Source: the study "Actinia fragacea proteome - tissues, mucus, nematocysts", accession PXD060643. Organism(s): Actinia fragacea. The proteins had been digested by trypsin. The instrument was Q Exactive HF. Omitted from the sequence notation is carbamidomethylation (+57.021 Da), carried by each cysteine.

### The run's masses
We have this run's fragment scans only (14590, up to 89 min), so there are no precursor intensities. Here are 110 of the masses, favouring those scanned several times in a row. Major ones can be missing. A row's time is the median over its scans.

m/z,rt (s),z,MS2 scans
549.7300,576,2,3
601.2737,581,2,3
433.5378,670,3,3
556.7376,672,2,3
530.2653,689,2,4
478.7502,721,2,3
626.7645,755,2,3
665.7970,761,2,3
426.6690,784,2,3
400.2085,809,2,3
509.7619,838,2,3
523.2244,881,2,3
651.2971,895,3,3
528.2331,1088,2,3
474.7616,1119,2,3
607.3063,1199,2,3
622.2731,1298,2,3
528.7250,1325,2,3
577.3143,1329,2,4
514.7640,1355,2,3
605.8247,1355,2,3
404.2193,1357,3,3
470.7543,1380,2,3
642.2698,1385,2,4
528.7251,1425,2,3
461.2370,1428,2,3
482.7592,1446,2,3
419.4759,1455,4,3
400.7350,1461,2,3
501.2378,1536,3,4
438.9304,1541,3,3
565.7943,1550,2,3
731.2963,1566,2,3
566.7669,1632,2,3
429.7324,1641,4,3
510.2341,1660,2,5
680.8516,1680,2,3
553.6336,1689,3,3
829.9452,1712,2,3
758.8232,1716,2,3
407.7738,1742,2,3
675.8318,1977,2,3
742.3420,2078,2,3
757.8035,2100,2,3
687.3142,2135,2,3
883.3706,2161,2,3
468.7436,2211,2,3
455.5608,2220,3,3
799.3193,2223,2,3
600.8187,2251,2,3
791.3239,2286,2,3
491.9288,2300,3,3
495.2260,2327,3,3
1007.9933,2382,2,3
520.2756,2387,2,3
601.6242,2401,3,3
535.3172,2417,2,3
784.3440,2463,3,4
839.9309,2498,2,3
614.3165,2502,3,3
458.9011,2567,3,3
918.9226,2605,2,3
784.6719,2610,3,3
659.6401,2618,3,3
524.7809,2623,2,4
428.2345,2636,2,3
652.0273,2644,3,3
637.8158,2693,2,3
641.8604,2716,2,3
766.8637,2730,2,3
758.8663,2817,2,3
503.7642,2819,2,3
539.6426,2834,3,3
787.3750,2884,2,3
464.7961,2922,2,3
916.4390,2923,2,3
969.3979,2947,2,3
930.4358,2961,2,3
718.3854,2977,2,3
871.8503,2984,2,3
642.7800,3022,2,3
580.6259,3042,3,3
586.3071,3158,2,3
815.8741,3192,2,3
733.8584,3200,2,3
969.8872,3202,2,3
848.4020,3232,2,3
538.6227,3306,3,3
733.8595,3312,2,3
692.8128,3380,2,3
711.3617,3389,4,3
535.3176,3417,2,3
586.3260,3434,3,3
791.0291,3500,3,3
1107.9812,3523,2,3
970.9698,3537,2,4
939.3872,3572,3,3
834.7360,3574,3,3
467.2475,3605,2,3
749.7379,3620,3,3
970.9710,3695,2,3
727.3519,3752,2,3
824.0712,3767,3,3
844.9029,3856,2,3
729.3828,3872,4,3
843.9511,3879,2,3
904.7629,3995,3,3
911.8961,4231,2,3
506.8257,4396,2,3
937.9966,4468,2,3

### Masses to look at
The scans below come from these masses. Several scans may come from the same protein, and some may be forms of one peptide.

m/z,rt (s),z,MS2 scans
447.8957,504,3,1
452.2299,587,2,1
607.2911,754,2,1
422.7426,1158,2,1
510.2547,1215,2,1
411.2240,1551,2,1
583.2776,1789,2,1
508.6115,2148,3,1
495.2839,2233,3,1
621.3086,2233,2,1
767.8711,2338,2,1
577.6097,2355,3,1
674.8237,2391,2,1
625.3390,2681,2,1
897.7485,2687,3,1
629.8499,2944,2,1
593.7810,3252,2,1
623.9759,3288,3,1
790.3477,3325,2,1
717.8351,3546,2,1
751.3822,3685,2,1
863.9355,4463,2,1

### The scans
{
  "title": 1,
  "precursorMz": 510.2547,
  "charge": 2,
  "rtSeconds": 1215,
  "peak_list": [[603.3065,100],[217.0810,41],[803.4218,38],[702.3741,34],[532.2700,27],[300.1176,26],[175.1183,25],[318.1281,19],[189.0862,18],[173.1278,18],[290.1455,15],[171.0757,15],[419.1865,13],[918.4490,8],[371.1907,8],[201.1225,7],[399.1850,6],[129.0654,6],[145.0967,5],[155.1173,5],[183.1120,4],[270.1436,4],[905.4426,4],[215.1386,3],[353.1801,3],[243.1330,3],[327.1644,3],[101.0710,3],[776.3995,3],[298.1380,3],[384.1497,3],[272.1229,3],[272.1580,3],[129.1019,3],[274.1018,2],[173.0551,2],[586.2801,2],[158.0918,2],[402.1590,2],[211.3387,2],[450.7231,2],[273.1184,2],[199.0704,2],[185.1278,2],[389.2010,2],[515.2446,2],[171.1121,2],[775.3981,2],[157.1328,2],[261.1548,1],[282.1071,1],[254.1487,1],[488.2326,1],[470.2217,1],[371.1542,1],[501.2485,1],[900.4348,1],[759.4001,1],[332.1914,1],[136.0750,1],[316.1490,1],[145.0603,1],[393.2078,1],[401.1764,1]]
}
Matched peaks: y1 +R (175.1183), y2 +D (290.1455), y3 +E (419.1865), y4 +L (532.2700), y5 +A (603.3065), y6 +V (702.3741), y7 +T (803.4218), y8 +D (918.4490), b2 +TD (217.0810), b3 +T (318.1281), b5 +VA (488.2326), y1-NH3 (158.0918), y2-NH3 (273.1184), y3-H2O (401.1764), y3-NH3 (402.1590), y4-NH3 (515.2446), y5-NH3 (586.2801), y7-H2O²⁺ (393.2078), y8-H2O (900.4348), y8-H2O²⁺ (450.7231), b2-H2O (199.0704), b3-H2O (300.1176), b4-H2O (399.1850), b5-H2O (470.2217), a2 (189.0862), prec-H2O²⁺ (501.2485), internal AL-CO (157.1328), internal VA (171.1121), internal TV-CO (173.1278), internal TV-H2O (183.1120), internal AL (185.1278), internal TV (201.1225), internal LE-CO (215.1386), internal LE (243.1330), internal TVA-H2O (254.1487), internal TVA (272.1580), internal DTV-H2O (298.1380), internal DTV (316.1490)
Suggested sequence: TDTVALEDR, firm, 99%
Source protein: ZP domain-containing protein-like (LOC116286477, A0A6P8H8V9, Actinia tenebrosa)

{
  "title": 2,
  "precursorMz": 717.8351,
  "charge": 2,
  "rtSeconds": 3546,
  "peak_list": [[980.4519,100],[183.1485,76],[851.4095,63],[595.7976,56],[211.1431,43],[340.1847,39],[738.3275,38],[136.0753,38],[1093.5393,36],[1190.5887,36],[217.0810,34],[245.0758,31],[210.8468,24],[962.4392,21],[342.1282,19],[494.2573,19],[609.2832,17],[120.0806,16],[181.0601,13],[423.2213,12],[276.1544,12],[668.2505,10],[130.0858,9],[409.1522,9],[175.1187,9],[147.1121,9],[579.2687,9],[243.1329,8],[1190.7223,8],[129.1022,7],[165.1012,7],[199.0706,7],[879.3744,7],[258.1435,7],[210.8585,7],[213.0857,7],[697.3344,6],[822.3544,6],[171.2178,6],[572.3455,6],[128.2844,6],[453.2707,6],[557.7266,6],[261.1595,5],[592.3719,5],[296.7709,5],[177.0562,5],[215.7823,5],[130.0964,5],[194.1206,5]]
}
Matched peaks: y1 +K (147.1121), y2 +E (276.1544), y3 +F (423.2213), y4 +A (494.2573), y5 +D (609.2832), y6 +E (738.3275), y7 +I (851.4095), y8 +E (980.4519), y9 +L (1093.5393), y10 +P (1190.5887), y10²⁺ (595.7976), b2 +DE (245.0758), b3 +P (342.1282), b6 +LEI (697.3344), y1-H2O (129.1022), y1-NH3 (130.0858), y2-H2O (258.1435), y8-H2O (962.4392), a2 (217.0810), internal PL-CO (183.1485), internal PL (211.1431), internal LE (243.1329), internal EPL (340.1847), internal PLEI (453.2707), imm(F) (120.0806)
Suggested sequence: DEPLEIEDAFEK, firm, 99%
Source protein: Chloride intracellular channel exc-4-like (LOC116305270, A0A6P8IYY3, Actinia tenebrosa)

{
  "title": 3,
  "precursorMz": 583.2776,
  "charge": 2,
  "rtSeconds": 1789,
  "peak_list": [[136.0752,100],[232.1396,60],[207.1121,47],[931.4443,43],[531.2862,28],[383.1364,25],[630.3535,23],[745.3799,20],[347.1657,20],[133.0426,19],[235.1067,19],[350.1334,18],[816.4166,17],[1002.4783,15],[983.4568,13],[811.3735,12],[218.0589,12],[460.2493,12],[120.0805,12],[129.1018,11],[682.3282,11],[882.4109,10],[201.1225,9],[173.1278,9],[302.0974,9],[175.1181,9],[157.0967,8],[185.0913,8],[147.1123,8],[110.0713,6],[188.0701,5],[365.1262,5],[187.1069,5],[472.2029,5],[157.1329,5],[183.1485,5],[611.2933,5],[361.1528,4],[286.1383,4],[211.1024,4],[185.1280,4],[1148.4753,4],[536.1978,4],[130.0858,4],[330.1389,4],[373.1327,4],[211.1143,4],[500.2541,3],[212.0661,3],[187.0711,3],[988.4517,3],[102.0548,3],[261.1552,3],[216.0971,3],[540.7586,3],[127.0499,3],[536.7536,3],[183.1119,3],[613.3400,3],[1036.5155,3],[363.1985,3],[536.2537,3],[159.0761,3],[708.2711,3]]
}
Matched peaks: y1 +R (175.1181), y2 +G (232.1396), y3 +N[+0.9840] (347.1657), y4 +L (460.2493), y5 +A (531.2862), y6 +V (630.3535), y7 +D (745.3799), y8 +A (816.4166), y9 +D (931.4443), y10 +A (1002.4783), b2 +YA (235.1067), b3 +D (350.1334), b5 +AD (536.1978), y3-NH3 (330.1389), a2 (207.1121), internal AL-CO (157.1329), internal AD-CO (159.0761), internal AL (185.1280), internal AD (187.0711), internal ADV (286.1383), internal DAD (302.0974), internal ADAD (373.1327), imm(Y) (136.0752)
Suggested sequence: YADADVALN[+0.9840]GR, firm, 99%
Source protein: Uncharacterized protein LOC116297910 (LOC116297910, A0A6P8I3Q6, Actinia tenebrosa)

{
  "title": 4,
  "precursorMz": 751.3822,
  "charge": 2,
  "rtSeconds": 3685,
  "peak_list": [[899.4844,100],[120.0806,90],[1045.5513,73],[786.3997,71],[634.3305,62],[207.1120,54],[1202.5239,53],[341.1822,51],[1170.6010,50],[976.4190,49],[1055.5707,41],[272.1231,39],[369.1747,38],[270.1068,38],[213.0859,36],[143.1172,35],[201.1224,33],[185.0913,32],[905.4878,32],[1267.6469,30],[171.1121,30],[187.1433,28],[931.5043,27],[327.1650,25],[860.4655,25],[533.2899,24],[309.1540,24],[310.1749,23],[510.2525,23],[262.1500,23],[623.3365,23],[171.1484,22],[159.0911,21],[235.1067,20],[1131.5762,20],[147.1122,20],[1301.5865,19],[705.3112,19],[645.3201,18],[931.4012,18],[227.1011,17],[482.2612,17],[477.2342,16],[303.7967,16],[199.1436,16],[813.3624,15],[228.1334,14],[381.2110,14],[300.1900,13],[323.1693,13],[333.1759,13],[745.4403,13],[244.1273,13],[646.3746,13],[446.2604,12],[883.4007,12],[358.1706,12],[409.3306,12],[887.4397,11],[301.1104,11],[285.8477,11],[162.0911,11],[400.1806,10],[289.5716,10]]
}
Matched peaks: y1 +K (147.1122), y2 +Y (310.1749), y3 +A (381.2110), y4 +E (510.2525), y5 +I (623.3365), y6 +Y (786.3997), y7 +L (899.4844), y9 +GV (1055.5707), y10 +D (1170.6010), y11 +P (1267.6469), y11²⁺ (634.3305), b2 +FS (235.1067), a2 (207.1120), internal PDG (270.1068), internal DGV (272.1231), internal PDGV (369.1747), internal YIEA (477.2342), internal PDGVL (482.2612), internal PDGVLY (645.3201), imm(F) (120.0806)
Suggested sequence: FSPDGVLYIEAYK, firm, 99%
Source protein: Protein lethal(2)essential for life-like (LOC116299494, A0A6P8I5Z7, Actinia tenebrosa)
Looks chimeric with: GLSSINADVLSLADK/2 at m/z 751.91, with b2 (171.1121), y3 (333.1759), y4 (446.2604), y5 (533.2899), y6 (646.3746), y7 (745.4403), y8 (860.4655), y9 (931.5043), y10 (1045.5513)

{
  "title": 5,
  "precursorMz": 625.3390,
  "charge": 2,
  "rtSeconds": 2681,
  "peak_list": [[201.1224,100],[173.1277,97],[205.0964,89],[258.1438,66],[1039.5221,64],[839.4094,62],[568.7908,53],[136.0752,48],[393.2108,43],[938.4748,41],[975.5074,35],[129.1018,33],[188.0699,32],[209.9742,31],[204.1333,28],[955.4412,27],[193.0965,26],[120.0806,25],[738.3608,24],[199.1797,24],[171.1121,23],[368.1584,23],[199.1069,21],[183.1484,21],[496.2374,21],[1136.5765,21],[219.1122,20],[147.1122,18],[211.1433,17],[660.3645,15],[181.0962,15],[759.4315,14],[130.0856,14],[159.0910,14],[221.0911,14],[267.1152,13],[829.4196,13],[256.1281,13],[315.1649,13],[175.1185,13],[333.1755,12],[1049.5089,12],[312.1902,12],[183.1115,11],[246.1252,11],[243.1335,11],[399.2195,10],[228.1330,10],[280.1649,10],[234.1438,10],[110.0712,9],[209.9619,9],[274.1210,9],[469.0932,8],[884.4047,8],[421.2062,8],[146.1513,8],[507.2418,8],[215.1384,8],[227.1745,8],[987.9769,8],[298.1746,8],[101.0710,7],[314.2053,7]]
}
Matched peaks: y1 +K (147.1122), y2 +G (204.1333), y3 +E (333.1755), y4 +Y (496.2374), y6 +LE (738.3608), y7 +T (839.4094), y8 +V (938.4748), y9 +T (1039.5221), y10 +P (1136.5765), y10²⁺ (568.7908), b2 +LP (211.1433), b3 +T (312.1902), y1-H2O (129.1018), y1-NH3 (130.0856), y3-H2O (315.1649), a2 (183.1484), internal PTV-H2O (280.1649), internal PTV (298.1746), internal VTL (314.2053), internal PTVT (399.2195), internal TLEY (507.2418), imm(Y) (136.0752)
Suggested sequence: LPTVTLEYEGK, firm, 99%
Source protein: Chloride intracellular channel exc-4-like (LOC116305270, A0A6P8IYY3, Actinia tenebrosa)

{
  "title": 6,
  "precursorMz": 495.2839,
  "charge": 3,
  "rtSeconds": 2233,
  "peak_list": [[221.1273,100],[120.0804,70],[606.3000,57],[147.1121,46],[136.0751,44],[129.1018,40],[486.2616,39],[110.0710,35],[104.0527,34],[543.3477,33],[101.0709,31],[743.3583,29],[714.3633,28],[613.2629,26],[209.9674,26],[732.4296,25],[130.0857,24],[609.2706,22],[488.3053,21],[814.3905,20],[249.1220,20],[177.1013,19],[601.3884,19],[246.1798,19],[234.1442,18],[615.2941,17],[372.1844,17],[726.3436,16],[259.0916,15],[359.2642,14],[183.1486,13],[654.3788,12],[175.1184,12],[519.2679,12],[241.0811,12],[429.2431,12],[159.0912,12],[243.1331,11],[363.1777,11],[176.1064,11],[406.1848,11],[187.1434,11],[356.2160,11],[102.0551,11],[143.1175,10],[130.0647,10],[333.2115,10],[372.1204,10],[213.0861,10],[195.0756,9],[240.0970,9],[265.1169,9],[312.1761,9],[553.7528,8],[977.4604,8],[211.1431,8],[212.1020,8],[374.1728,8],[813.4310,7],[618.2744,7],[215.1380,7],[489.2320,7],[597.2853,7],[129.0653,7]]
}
Matched peaks: y1 +K (147.1121), y2 +S (234.1442), y3 +V (333.2115), y5 +PI (543.3477), b5 (615.2941), b6 +V (714.3633), b7 +V (813.4310), y1-H2O (129.1018), y1-NH3 (130.0857), y4-NH3²⁺ (215.1380), y6-NH3 (654.3788), b5-H2O (597.2853), imm(Q) (101.0709), imm(E) (102.0551)
Suggested sequence: KELEDVVQPIVSK, firm, 99%
Source protein: Endoplasmic reticulum chaperone BIP (LOC116298213, A0A6P8IAZ2, Actinia tenebrosa)

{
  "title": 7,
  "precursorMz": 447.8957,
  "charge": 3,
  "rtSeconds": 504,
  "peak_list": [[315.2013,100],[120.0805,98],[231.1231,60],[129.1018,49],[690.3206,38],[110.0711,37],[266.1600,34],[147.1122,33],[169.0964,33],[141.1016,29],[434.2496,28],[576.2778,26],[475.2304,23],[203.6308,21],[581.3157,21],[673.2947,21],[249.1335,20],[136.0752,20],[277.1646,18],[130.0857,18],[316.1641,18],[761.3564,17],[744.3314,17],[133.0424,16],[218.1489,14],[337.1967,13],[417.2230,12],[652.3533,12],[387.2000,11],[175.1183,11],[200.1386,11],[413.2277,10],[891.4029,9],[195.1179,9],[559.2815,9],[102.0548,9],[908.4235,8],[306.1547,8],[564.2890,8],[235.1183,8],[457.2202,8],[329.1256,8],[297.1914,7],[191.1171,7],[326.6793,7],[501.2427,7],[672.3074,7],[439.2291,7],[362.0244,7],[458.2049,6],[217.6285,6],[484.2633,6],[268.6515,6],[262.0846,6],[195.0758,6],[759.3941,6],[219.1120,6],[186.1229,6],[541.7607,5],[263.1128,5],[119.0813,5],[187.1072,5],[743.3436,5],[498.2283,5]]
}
Matched peaks: y1 +K (147.1122), y2 +A (218.1489), y3 +P (315.2013), y4 +C (475.2304), y5 +T (576.2778), y6 +N (690.3206), y7 +A (761.3564), y8 +F (908.4235), b2 +KH (266.1600), b4 +PA (434.2496), b4²⁺ (217.6285), b5 +F (581.3157), b6 +A (652.3533), b6²⁺ (326.6793), y1-H2O (129.1018), y1-NH3 (130.0857), y2-H2O (200.1386), y3-H2O (297.1914), y4-H2O (457.2202), y4-NH3 (458.2049), y6-H2O (672.3074), y6-NH3 (673.2947), y7-H2O (743.3436), y7-NH3 (744.3314), y8-NH3 (891.4029), b2-NH3 (249.1335), b4-NH3 (417.2230), b5-NH3 (564.2890), internal PA-CO (141.1016), internal PA (169.0964), internal AF-CO (191.1171), internal AF (219.1120), internal HP (235.1183), internal TC (262.0846), internal HPA (306.1547), internal PAF (316.1641), internal CPA (329.1256), internal PAFA (387.2000), internal PAFAN (501.2427), imm(H) (110.0711), imm(F) (120.0805), imm(C(cam)) (133.0424)
Suggested sequence: KHPAFANTCPAK, firm, 99%
Source protein: Chloride intracellular channel exc-4-like (LOC116305270, A0A6P8IYY3, Actinia tenebrosa)

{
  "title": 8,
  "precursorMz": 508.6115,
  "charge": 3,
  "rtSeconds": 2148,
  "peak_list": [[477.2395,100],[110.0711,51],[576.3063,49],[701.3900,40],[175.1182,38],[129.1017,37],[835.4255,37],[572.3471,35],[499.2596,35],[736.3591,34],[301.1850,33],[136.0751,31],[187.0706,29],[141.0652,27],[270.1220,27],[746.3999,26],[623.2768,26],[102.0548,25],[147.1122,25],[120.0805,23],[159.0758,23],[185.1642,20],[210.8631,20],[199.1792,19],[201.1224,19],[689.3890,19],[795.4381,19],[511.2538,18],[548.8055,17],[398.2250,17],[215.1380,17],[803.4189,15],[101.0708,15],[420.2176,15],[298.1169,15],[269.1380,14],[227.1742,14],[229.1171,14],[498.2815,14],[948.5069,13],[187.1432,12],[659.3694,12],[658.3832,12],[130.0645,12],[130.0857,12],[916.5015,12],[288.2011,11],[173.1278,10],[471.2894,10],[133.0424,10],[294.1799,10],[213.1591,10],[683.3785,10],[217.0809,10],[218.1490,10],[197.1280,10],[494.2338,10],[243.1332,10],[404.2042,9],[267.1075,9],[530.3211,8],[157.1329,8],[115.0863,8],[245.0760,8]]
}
Matched peaks: y1 +R (175.1182), y4 +GST (420.2176), y5 +G (477.2395), y6 +V (576.3063), y7 +L (689.3890), b4 (494.2338), b5 +E (623.2768), b6 +I (736.3591), b7 +V (835.4255), b8 +L (948.5069), imm(E) (102.0548), imm(H) (110.0711)
Suggested sequence: NEIHEIVLVGGSTR, firm, 99%
Source protein: Endoplasmic reticulum chaperone BIP (LOC116298213, A0A6P8IAZ2, Actinia tenebrosa)

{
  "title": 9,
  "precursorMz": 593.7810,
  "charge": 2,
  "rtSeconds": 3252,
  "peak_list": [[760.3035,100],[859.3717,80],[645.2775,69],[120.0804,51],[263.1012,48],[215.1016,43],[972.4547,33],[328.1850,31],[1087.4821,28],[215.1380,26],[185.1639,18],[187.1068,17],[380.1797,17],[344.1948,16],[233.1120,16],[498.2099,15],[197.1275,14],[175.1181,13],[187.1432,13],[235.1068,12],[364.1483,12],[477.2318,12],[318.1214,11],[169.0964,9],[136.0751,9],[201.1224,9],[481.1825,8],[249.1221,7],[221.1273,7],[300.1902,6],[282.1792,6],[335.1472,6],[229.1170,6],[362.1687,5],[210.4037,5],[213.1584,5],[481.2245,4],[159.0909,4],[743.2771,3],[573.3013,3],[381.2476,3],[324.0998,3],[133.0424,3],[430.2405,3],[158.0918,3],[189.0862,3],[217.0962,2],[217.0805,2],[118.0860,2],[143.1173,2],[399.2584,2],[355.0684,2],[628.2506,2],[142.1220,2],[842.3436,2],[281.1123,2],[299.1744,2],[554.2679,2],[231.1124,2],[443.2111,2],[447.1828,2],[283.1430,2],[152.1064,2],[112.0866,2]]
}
Matched peaks: y1 +R (175.1181), y2 +C (335.1472), y3 +Y (498.2099), y4 +F (645.2775), y5 +D (760.3035), y6 +V (859.3717), y7 +I (972.4547), y8 +D (1087.4821), b2 +VD (215.1016), b3 +I (328.1850), y1-NH3 (158.0918), y2-NH3 (318.1214), y3-NH3 (481.1825), y4-NH3 (628.2506), y5-NH3 (743.2771), y6-NH3 (842.3436), a2 (187.1068), a3 (300.1902), internal IV-CO (185.1639), internal DI-CO (201.1224), internal IV (213.1584), internal DI (229.1170), internal DF-CO (235.1068), internal DF (263.1012), internal YC (324.0998), internal VDF (362.1687), internal DIVD (443.2111), imm(R-NH3) (112.0866), imm(F) (120.0804), imm(C(cam)) (133.0424), imm(Y) (136.0751)
Suggested sequence: VDIVDFYCR, firm, 99%
Source protein: Chloride intracellular channel exc-4-like (LOC116305270, A0A6P8IYY3, Actinia tenebrosa)

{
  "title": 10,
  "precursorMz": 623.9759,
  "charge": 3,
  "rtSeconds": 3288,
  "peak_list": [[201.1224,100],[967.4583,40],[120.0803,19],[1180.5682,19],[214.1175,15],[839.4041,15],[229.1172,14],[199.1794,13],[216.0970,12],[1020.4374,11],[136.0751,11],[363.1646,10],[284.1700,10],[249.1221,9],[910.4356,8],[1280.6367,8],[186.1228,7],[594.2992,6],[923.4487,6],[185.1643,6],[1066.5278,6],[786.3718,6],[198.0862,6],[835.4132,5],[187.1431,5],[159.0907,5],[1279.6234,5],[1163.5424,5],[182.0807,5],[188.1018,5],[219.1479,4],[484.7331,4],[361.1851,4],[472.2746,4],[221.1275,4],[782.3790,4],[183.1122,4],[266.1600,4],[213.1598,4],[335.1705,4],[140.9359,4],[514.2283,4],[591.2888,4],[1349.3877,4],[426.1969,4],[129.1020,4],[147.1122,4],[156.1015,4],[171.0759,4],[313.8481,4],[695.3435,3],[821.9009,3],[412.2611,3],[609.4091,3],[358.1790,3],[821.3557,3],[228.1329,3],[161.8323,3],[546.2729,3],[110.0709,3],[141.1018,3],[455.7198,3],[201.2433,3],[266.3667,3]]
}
Matched peaks: y1 +K (147.1122), y2 +H (284.1700), y4 +FY (594.2992), y5 +T (695.3435), y6 +S (782.3790), y7 +G (839.4041), y8 +A (910.4356), y8²⁺ (455.7198), y9 +G (967.4583), y10 +V (1066.5278), y11 +N (1180.5682), y12 +V (1279.6234), b2 +DI (229.1172), y1-H2O (129.1020), y2-H2O (266.1600), y11-NH3 (1163.5424), b4-H2O (426.1969), b7-H2O (786.3718), a2 (201.1224), internal VN-CO (186.1228), internal NT-CO (188.1018), internal NT-H2O (198.0862), internal VN (214.1175), internal NT (216.0970), internal TF-CO (221.1275), internal IN (228.1329), internal TF (249.1221), internal FVN (361.1851), internal NTF (363.1646), imm(H) (110.0709), imm(F) (120.0803), imm(Y) (136.0751)
Suggested sequence: DINTFVNVGAGSTFYHK, firm, 99%
Source protein: Chloride intracellular channel exc-4-like (LOC116305270, A0A6P8IYY3, Actinia tenebrosa)

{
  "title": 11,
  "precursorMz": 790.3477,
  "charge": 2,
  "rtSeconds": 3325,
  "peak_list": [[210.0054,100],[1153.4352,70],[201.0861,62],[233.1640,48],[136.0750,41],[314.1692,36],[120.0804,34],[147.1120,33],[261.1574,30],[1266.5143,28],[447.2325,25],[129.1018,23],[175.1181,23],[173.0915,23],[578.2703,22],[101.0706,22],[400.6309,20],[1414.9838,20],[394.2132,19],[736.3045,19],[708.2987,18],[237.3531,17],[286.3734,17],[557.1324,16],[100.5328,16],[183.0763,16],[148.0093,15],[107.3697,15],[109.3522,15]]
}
Matched peaks: y1 +K (147.1120), y2 +N (261.1574), y3 +W (447.2325), y4 +M (578.2703), y9 (1153.4352), y10 +L (1266.5143), b2 +EA (201.0861), b3 +L (314.1692), y1-H2O (129.1018), b2-H2O (183.0763), a2 (173.0915)
Suggested sequence: EALLDDTDEMWNK, firm, 99%
Source protein: Syntaxin-binding protein 1-like isoform X1 (LOC116303454, A0A6P8IPR0, Actinia tenebrosa)

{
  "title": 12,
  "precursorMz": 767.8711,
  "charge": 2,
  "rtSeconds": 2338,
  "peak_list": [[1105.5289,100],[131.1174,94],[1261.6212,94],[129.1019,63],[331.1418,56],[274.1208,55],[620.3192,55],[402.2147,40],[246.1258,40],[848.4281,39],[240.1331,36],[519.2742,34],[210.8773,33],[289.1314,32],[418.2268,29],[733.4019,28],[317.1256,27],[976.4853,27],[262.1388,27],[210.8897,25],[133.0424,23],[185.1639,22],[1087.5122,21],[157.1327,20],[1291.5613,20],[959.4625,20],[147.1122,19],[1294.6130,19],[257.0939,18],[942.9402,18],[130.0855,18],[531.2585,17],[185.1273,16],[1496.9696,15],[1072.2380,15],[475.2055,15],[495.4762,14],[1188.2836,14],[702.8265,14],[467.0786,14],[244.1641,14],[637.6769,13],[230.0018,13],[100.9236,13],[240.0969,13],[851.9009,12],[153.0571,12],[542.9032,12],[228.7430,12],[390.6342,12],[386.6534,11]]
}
Matched peaks: y1 +K (147.1122), y2 +D (262.1388), y4 +GV (418.2268), y5 +T (519.2742), y6 +T (620.3192), y7 +L (733.4019), y8 +D (848.4281), y9 +Q (976.4853), y10 +E (1105.5289), y12 +GV (1261.6212), b2 +LC (274.1208), b3 +G (331.1418), y1-H2O (129.1019), y1-NH3 (130.0855), y9-NH3 (959.4625), y10-H2O (1087.5122), a2 (246.1258), internal CGV (317.1256), imm(C(cam)) (133.0424)
Suggested sequence: LCGVEQDLTTGVDK, firm, 99%
Source protein: Syntaxin-binding protein 1-like isoform X1 (LOC116303454, A0A6P8IPR0, Actinia tenebrosa)

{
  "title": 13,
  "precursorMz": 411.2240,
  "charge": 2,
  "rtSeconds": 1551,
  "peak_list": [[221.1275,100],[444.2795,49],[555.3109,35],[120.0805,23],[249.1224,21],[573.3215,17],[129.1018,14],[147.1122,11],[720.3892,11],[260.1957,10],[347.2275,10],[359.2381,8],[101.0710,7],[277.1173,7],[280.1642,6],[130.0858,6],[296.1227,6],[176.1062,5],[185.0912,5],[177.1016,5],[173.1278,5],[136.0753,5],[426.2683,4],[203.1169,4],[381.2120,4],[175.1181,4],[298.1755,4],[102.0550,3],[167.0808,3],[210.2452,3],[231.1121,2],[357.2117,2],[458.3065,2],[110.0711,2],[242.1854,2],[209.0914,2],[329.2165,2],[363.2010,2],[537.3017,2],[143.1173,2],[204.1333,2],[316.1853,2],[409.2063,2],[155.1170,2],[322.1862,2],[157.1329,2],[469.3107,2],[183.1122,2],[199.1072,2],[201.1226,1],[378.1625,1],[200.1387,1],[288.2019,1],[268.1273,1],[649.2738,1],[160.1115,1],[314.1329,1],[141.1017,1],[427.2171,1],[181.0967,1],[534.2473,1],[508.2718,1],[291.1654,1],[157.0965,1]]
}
Matched peaks: y1 +K (147.1122), y2 +L (260.1957), y3 +S (347.2275), y4 +P (444.2795), y5 +E (573.3215), y6 +F (720.3892), b2 +TF (249.1224), b3 +E (378.1625), y1-H2O (129.1018), y1-NH3 (130.0858), y2-H2O (242.1854), y3-H2O (329.2165), y4-H2O (426.2683), y5-H2O (555.3109), b2-H2O (231.1121), a2 (221.1275), internal PS-CO (157.0965), internal PS-H2O (167.0808), internal SL-CO (173.1278), internal SL-H2O (183.1122), internal PS (185.0912), internal SL (201.1226), internal FE (277.1173), internal PSL-H2O (280.1642), internal EPS-H2O (296.1227), internal PSL (298.1755), internal EPS (314.1329), internal EPSL (427.2171), imm(E) (102.0550), imm(F) (120.0805)
Suggested sequence: TFEPSLK, firm, 99%
Source protein: Chloride intracellular channel exc-4-like (LOC116305270, A0A6P8IYY3, Actinia tenebrosa)

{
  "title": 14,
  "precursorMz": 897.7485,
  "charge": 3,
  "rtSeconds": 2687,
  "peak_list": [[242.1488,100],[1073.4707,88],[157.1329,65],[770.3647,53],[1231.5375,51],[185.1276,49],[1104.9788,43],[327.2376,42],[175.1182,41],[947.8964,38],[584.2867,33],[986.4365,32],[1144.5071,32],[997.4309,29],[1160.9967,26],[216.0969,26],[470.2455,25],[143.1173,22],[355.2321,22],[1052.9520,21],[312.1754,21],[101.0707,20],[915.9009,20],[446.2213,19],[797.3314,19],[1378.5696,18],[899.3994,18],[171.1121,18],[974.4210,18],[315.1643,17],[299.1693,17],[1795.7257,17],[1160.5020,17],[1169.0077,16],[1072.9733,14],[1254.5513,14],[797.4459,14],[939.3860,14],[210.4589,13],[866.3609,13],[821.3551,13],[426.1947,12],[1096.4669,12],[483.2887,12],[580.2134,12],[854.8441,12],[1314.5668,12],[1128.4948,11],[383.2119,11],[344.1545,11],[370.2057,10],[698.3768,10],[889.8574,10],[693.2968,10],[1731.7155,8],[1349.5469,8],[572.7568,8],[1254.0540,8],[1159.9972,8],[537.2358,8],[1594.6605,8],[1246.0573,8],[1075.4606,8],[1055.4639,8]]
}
Matched peaks: nothing assigned
Suggested sequence: no peptide assigned

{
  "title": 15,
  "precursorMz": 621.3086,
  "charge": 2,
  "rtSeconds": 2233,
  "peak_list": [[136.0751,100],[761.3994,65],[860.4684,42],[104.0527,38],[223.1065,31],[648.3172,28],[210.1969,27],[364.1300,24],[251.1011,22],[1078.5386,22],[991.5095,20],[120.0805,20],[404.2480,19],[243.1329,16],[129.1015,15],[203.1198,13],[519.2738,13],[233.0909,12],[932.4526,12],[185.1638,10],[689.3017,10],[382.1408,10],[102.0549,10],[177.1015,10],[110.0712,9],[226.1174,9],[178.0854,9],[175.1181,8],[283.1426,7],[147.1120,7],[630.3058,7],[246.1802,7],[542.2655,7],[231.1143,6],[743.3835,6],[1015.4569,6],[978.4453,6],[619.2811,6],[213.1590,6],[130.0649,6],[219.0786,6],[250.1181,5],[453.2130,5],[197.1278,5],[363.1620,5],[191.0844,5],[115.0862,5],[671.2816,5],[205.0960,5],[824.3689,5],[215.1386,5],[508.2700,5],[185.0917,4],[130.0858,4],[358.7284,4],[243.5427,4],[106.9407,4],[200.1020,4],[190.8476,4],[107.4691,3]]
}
Matched peaks: y1 +K (147.1120), y2 +V (246.1802), y4 +GT (404.2480), y5 +D (519.2738), y6 +E (648.3172), y7 +I (761.3994), y8 +V (860.4684), y9 +M (991.5095), y10 +S (1078.5386), b2 +YS (251.1011), b3 +M (382.1408), y1-H2O (129.1015), y1-NH3 (130.0858), y6-H2O (630.3058), y7-H2O (743.3835), b2-H2O (233.0909), b3-H2O (364.1300), a2 (223.1065), internal VI-CO (185.1638), internal SM-CO (191.0844), internal MV-CO (203.1198), internal VI (213.1590), internal IE-CO (215.1386), internal SM (219.0786), internal MV (231.1143), internal IE (243.1329), imm(E) (102.0549), imm(M) (104.0527), imm(Y) (136.0751)
Suggested sequence: YSMVIEDGTVK, firm, 99%
Source protein: Peroxiredoxin-5 (LOC116306146, A0A6P8J1R1, Actinia tenebrosa)

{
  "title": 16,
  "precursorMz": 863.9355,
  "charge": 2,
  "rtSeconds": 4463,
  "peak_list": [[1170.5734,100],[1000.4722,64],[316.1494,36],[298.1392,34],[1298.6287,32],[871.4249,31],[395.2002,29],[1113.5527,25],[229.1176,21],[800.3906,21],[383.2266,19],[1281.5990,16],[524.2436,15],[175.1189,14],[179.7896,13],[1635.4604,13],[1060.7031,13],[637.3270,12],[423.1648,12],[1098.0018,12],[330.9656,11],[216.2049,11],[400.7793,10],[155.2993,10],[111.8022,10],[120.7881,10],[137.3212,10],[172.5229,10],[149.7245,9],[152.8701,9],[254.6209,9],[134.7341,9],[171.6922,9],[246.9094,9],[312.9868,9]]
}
Matched peaks: y1 +R (175.1189), y3 +YG (395.2002), y4 +E (524.2436), y5 +L (637.3270), y6 +Y (800.3906), y7 +A (871.4249), y8 +E (1000.4722), y9 +I (1113.5527), y10 +G (1170.5734), y11 +Q (1298.6287), b2 +LD (229.1176), b3 +S (316.1494), y11-NH3 (1281.5990), b3-H2O (298.1392)
Suggested sequence: LDSLQGIEAYLEYGR, firm, 99%
Source protein: Chloride intracellular channel exc-4-like (LOC116305270, A0A6P8IYY3, Actinia tenebrosa)

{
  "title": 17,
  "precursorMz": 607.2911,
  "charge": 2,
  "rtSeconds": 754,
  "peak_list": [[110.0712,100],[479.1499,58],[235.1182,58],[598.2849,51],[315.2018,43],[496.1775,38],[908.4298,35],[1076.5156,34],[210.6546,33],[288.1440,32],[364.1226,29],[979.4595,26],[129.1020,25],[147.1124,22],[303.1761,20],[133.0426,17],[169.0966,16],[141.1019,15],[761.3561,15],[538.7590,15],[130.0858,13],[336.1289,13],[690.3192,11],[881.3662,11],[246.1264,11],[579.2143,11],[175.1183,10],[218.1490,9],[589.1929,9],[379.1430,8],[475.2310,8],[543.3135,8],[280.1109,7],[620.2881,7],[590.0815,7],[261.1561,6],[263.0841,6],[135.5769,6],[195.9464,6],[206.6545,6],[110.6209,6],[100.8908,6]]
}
Compared with scan 7, the neutral mass is about 128.10 Da lighter. Recurring here: that scan's y1, y2, y3, y4, y6, y7 and y8.
Matched peaks: y1 +K (147.1124), y2 +A (218.1490), y3 +P (315.2018), y4 +C (475.2310), y6 +NT (690.3192), y7 +A (761.3561), y8 +F (908.4298), y9 +A (979.4595), y10 +P (1076.5156), y10²⁺ (538.7590), b2 +HP (235.1182), y1-H2O (129.1020), y1-NH3 (130.0858), b3-H2O (288.1440), b6-H2O (620.2881), b8-H2O (881.3662), prec-H2O²⁺ (598.2849), internal PA-CO (141.1019), internal PA (169.0966), imm(H) (110.0712), imm(C(cam)) (133.0426)
Suggested sequence: HPAFANTCPAK, firm, 99%
Source protein: Chloride intracellular channel exc-4-like (LOC116305270, A0A6P8IYY3, Actinia tenebrosa)

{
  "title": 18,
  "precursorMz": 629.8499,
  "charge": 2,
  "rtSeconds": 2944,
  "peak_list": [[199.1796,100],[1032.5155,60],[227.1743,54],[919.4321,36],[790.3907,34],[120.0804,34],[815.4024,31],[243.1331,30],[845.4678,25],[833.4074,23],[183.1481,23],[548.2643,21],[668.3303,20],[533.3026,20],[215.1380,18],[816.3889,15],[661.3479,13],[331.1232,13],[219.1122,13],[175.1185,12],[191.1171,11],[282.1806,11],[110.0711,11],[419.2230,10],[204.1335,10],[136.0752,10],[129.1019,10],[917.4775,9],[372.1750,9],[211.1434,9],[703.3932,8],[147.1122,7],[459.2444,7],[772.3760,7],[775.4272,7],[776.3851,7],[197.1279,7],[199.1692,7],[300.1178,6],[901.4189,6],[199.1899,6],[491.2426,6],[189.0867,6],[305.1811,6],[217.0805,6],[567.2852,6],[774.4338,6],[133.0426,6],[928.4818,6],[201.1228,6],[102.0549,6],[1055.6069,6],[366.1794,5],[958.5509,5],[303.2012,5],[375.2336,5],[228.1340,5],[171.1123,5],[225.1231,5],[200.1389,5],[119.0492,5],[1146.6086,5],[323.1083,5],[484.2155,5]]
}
Matched peaks: y1 +K (147.1122), y2 +G (204.1335), y3 +T (305.1811), y4 +N (419.2230), y5 +E (548.2643), y6 +I (661.3479), y7 +E (790.3907), y8 +E (919.4321), y9 +L (1032.5155), b2 +LI (227.1743), y1-H2O (129.1019), y7-H2O (772.3760), y8-H2O (901.4189), a2 (199.1796), internal LE-CO (215.1380), internal LE-H2O (225.1231), internal LE (243.1331), internal LEE (372.1750), imm(E) (102.0549)
Suggested sequence: LILEEIENTGK, firm, 99%
Source protein: phenylalanine--tRNA ligase (LOC116287962, A0A6P8HDA5, Actinia tenebrosa)
Looks chimeric with: TDNLFTTGFSR/2 at m/z 629.81, with y1 (175.1185), b2 (217.0805), b3 (331.1232), y5 (567.2852), y6 (668.3303), y7 (815.4024), y8 (928.4818)

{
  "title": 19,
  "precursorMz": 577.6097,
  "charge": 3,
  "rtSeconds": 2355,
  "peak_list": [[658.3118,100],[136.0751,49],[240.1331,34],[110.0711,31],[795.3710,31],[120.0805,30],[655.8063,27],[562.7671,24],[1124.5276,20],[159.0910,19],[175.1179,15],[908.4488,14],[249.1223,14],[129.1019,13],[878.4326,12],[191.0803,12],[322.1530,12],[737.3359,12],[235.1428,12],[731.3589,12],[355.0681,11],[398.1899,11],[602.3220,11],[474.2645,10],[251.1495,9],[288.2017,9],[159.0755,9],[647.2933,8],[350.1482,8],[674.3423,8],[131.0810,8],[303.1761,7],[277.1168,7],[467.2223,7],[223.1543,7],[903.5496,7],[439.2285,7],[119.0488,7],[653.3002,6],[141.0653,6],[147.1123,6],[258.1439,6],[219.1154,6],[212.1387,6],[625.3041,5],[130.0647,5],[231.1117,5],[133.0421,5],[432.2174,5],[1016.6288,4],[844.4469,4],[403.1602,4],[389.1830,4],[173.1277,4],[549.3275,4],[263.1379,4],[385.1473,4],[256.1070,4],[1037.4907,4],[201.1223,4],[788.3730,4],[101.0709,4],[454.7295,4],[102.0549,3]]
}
Matched peaks: y1 +R (175.1179), y3 +AG (303.1761), y4 +E (432.2174), y6 +PE (658.3118), y7 +H (795.3710), y7²⁺ (398.1899), y8 +L (908.4488), y8²⁺ (454.7295), y9 +E (1037.4907), y10 +S (1124.5276), y10²⁺ (562.7671), y11²⁺ +W (655.8063), y12²⁺ +Y (737.3359), b2 +GT (159.0755), b3 +V (258.1439), y7-H2O²⁺ (389.1830), y11-NH3²⁺ (647.2933), b2-H2O (141.0653), b3-H2O (240.1331), a2 (131.0810), internal TV-CO (173.1277), internal TV (201.1223), internal LH-CO (223.1543), internal VY-CO (235.1428), internal LH (251.1495), internal VY (263.1379), internal YW-CO (322.1530), internal YW (350.1482), internal WSE-H2O (385.1473), internal WSE (403.1602), internal SELH (467.2223), imm(E) (102.0549), imm(H) (110.0711), imm(Y) (136.0751), imm(W) (159.0910)
Suggested sequence: GTVYWSELHPEEAGR, firm, 99%
Source protein: Uncharacterized protein LOC116297910 (LOC116297910, A0A6P8I3Q6, Actinia tenebrosa)

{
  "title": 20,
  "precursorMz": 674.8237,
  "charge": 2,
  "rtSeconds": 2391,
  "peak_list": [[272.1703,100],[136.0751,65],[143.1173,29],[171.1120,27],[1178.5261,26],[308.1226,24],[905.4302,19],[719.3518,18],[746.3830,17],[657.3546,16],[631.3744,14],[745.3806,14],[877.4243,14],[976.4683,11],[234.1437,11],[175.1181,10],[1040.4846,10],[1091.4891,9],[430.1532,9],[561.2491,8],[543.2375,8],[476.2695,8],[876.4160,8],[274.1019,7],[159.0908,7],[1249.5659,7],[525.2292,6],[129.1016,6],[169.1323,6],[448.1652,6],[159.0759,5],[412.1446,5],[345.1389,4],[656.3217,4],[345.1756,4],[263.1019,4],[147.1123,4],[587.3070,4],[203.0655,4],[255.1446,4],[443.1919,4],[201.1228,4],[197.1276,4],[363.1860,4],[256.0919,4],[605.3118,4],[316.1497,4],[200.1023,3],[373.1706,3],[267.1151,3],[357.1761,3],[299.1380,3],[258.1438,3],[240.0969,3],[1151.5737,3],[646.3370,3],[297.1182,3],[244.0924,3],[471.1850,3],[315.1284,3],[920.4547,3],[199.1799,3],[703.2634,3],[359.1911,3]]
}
Matched peaks: y1 +K (147.1123), y2 +S (234.1437), y3 +E (363.1860), y4 +L (476.2695), y5 +E (605.3118), y6 +N (719.3518), y7 +W (905.4302), y8 +A (976.4683), y9 +D (1091.4891), y10 +S (1178.5261), y11 +A (1249.5659), b2 +VA (171.1120), b3 +S (258.1438), b4 +D (373.1706), y1-H2O (129.1016), y3-H2O (345.1756), y5-H2O (587.3070), a2 (143.1173), internal ASD-H2O (256.0919), internal ASD (274.1019), internal ASDA (345.1389), internal NEL (357.1761), imm(W) (159.0908)
Suggested sequence: VASDAWNELESK, firm, 99%
Source protein: N(G),N(G)-dimethylarginine dimethylaminohydrolase 1-like (LOC116297031, A0A6P8I8P1, Actinia tenebrosa)

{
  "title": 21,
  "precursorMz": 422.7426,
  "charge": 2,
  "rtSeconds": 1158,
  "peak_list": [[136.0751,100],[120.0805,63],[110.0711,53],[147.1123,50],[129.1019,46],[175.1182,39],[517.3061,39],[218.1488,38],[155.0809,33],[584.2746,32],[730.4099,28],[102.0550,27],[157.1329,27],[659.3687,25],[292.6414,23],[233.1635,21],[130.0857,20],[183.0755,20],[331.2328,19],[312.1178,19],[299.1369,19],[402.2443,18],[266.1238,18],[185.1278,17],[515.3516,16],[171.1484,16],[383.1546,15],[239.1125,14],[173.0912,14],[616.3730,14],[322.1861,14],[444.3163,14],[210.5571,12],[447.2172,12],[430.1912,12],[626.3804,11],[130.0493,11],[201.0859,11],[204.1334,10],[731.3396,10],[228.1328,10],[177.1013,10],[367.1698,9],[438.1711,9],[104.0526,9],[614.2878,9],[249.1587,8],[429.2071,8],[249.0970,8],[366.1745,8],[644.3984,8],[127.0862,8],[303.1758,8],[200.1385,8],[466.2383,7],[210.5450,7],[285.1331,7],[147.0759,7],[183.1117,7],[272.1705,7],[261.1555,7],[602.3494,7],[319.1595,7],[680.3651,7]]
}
Matched peaks: y1 +K (147.1123), y2 +A (218.1488), y3 +I (331.2328), y4 +I (444.3163), y5 +A (515.3516), y6 +E (644.3984), b2 +EA (201.0859), y1-H2O (129.1019), y1-NH3 (130.0857), y2-H2O (200.1385), y6-H2O (626.3804), b2-H2O (183.0755), b3-H2O (312.1178), b4-H2O (383.1546), b7-H2O (680.3651), a1 (102.0550), a2 (173.0912)
Suggested sequence: EAEAIIAK, firm, 99%
Source protein: Stomatin-like protein 2, mitochondrial (LOC116297468, A0A6P8IA31, Actinia tenebrosa)

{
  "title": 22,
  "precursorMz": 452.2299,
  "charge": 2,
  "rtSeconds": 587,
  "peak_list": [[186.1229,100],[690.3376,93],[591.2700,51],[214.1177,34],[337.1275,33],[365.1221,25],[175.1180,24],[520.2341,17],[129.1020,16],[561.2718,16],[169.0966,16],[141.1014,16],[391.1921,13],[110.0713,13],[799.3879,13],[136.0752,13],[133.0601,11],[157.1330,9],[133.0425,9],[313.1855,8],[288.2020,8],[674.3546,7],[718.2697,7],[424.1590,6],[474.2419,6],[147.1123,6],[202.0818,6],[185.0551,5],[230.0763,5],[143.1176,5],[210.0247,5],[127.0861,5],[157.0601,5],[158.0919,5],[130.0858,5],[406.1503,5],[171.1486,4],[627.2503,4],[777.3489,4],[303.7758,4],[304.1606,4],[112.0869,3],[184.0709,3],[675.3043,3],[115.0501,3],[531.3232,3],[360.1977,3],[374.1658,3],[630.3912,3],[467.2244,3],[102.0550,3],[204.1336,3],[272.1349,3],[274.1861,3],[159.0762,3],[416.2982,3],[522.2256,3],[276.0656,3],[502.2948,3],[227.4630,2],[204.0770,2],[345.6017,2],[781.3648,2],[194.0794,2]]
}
Matched peaks: y1 +R (175.1180), y2 +E (304.1606), y3 +S (391.1921), y4 +E (520.2341), y5 +A (591.2700), y6 +V (690.3376), b2 +NV (214.1177), b3 +V (313.1855), y1-NH3 (158.0919), y3-NH3 (374.1658), a2 (186.1229), imm(E) (102.0550), imm(R-NH3) (112.0869)
Suggested sequence: NVVAESER, firm, 99%
Source protein: MAGUK p55 subfamily member 6-like isoform X1 (LOC116295784, A0A6P8HW41, Actinia tenebrosa)

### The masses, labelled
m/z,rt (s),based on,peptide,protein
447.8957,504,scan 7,KHPAFANTCPAK,Chloride intracellular channel exc-4-like (A0A6P8IYY3)
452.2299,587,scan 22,NVVAESER,MAGUK p55 subfamily member 6-like isoform X1 (A0A6P8HW41)
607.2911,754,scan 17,HPAFANTCPAK,Chloride intracellular channel exc-4-like (A0A6P8IYY3)
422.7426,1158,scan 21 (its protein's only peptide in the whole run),EAEAIIAK,"Stomatin-like protein 2, mitochondrial (A0A6P8IA31) (rests on one peptide)"
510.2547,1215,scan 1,TDTVALEDR,ZP domain-containing protein-like (A0A6P8H8V9)
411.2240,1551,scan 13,TFEPSLK,Chloride intracellular channel exc-4-like (A0A6P8IYY3)
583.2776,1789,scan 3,YADADVALN[+0.9840]GR,Uncharacterized protein LOC116297910 (A0A6P8I3Q6)
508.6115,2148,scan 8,NEIHEIVLVGGSTR,Endoplasmic reticulum chaperone BIP (A0A6P8IAZ2)
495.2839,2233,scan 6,KELEDVVQPIVSK,Endoplasmic reticulum chaperone BIP (A0A6P8IAZ2)
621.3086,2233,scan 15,YSMVIEDGTVK,Peroxiredoxin-5 (A0A6P8J1R1)
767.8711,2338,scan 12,LCGVEQDLTTGVDK,Syntaxin-binding protein 1-like isoform X1 (A0A6P8IPR0)
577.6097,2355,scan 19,GTVYWSELHPEEAGR,Uncharacterized protein LOC116297910 (A0A6P8I3Q6)
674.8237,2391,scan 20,VASDAWNELESK,"N(G),N(G)-dimethylarginine dimethylaminohydrolase 1-like (A0A6P8I8P1)"
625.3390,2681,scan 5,LPTVTLEYEGK,Chloride intracellular channel exc-4-like (A0A6P8IYY3)
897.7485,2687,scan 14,not assigned,-
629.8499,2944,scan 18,LILEEIENTGK,phenylalanine--tRNA ligase (A0A6P8HDA5)
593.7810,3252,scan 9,VDIVDFYCR,Chloride intracellular channel exc-4-like (A0A6P8IYY3)
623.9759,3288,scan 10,DINTFVNVGAGSTFYHK,Chloride intracellular channel exc-4-like (A0A6P8IYY3)
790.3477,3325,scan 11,EALLDDTDEMWNK,Syntaxin-binding protein 1-like isoform X1 (A0A6P8IPR0)
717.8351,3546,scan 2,DEPLEIEDAFEK,Chloride intracellular channel exc-4-like (A0A6P8IYY3)
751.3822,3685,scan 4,FSPDGVLYIEAYK,Protein lethal(2)essential for life-like (A0A6P8I5Z7)
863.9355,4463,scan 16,LDSLQGIEAYLEYGR,Chloride intracellular channel exc-4-like (A0A6P8IYY3)

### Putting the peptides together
- Scans 2, 5, 7, 9, 10, 13, 16 and 17: 8 peptides of Chloride intracellular channel exc-4-like (LOC116305270, A0A6P8IYY3, Actinia tenebrosa). These scans cover residues 66-76, 81-99, 104-120 and 198-233 of its 254 residues.
- Scans 3 and 19: 2 peptides of Uncharacterized protein LOC116297910 (LOC116297910, A0A6P8I3Q6, Actinia tenebrosa). These scans cover residues 38-52 and 127-137 of its 654 residues.
- Scans 6 and 8: 2 peptides of Endoplasmic reticulum chaperone BIP (LOC116298213, A0A6P8IAZ2, Actinia tenebrosa). These scans cover residues 361-374 and 628-640 of its 669 residues.
- Scans 11 and 12: 2 peptides of Syntaxin-binding protein 1-like isoform X1 (LOC116303454, A0A6P8IPR0, Actinia tenebrosa). These scans cover residues 273-285 and 361-374 of its 587 residues.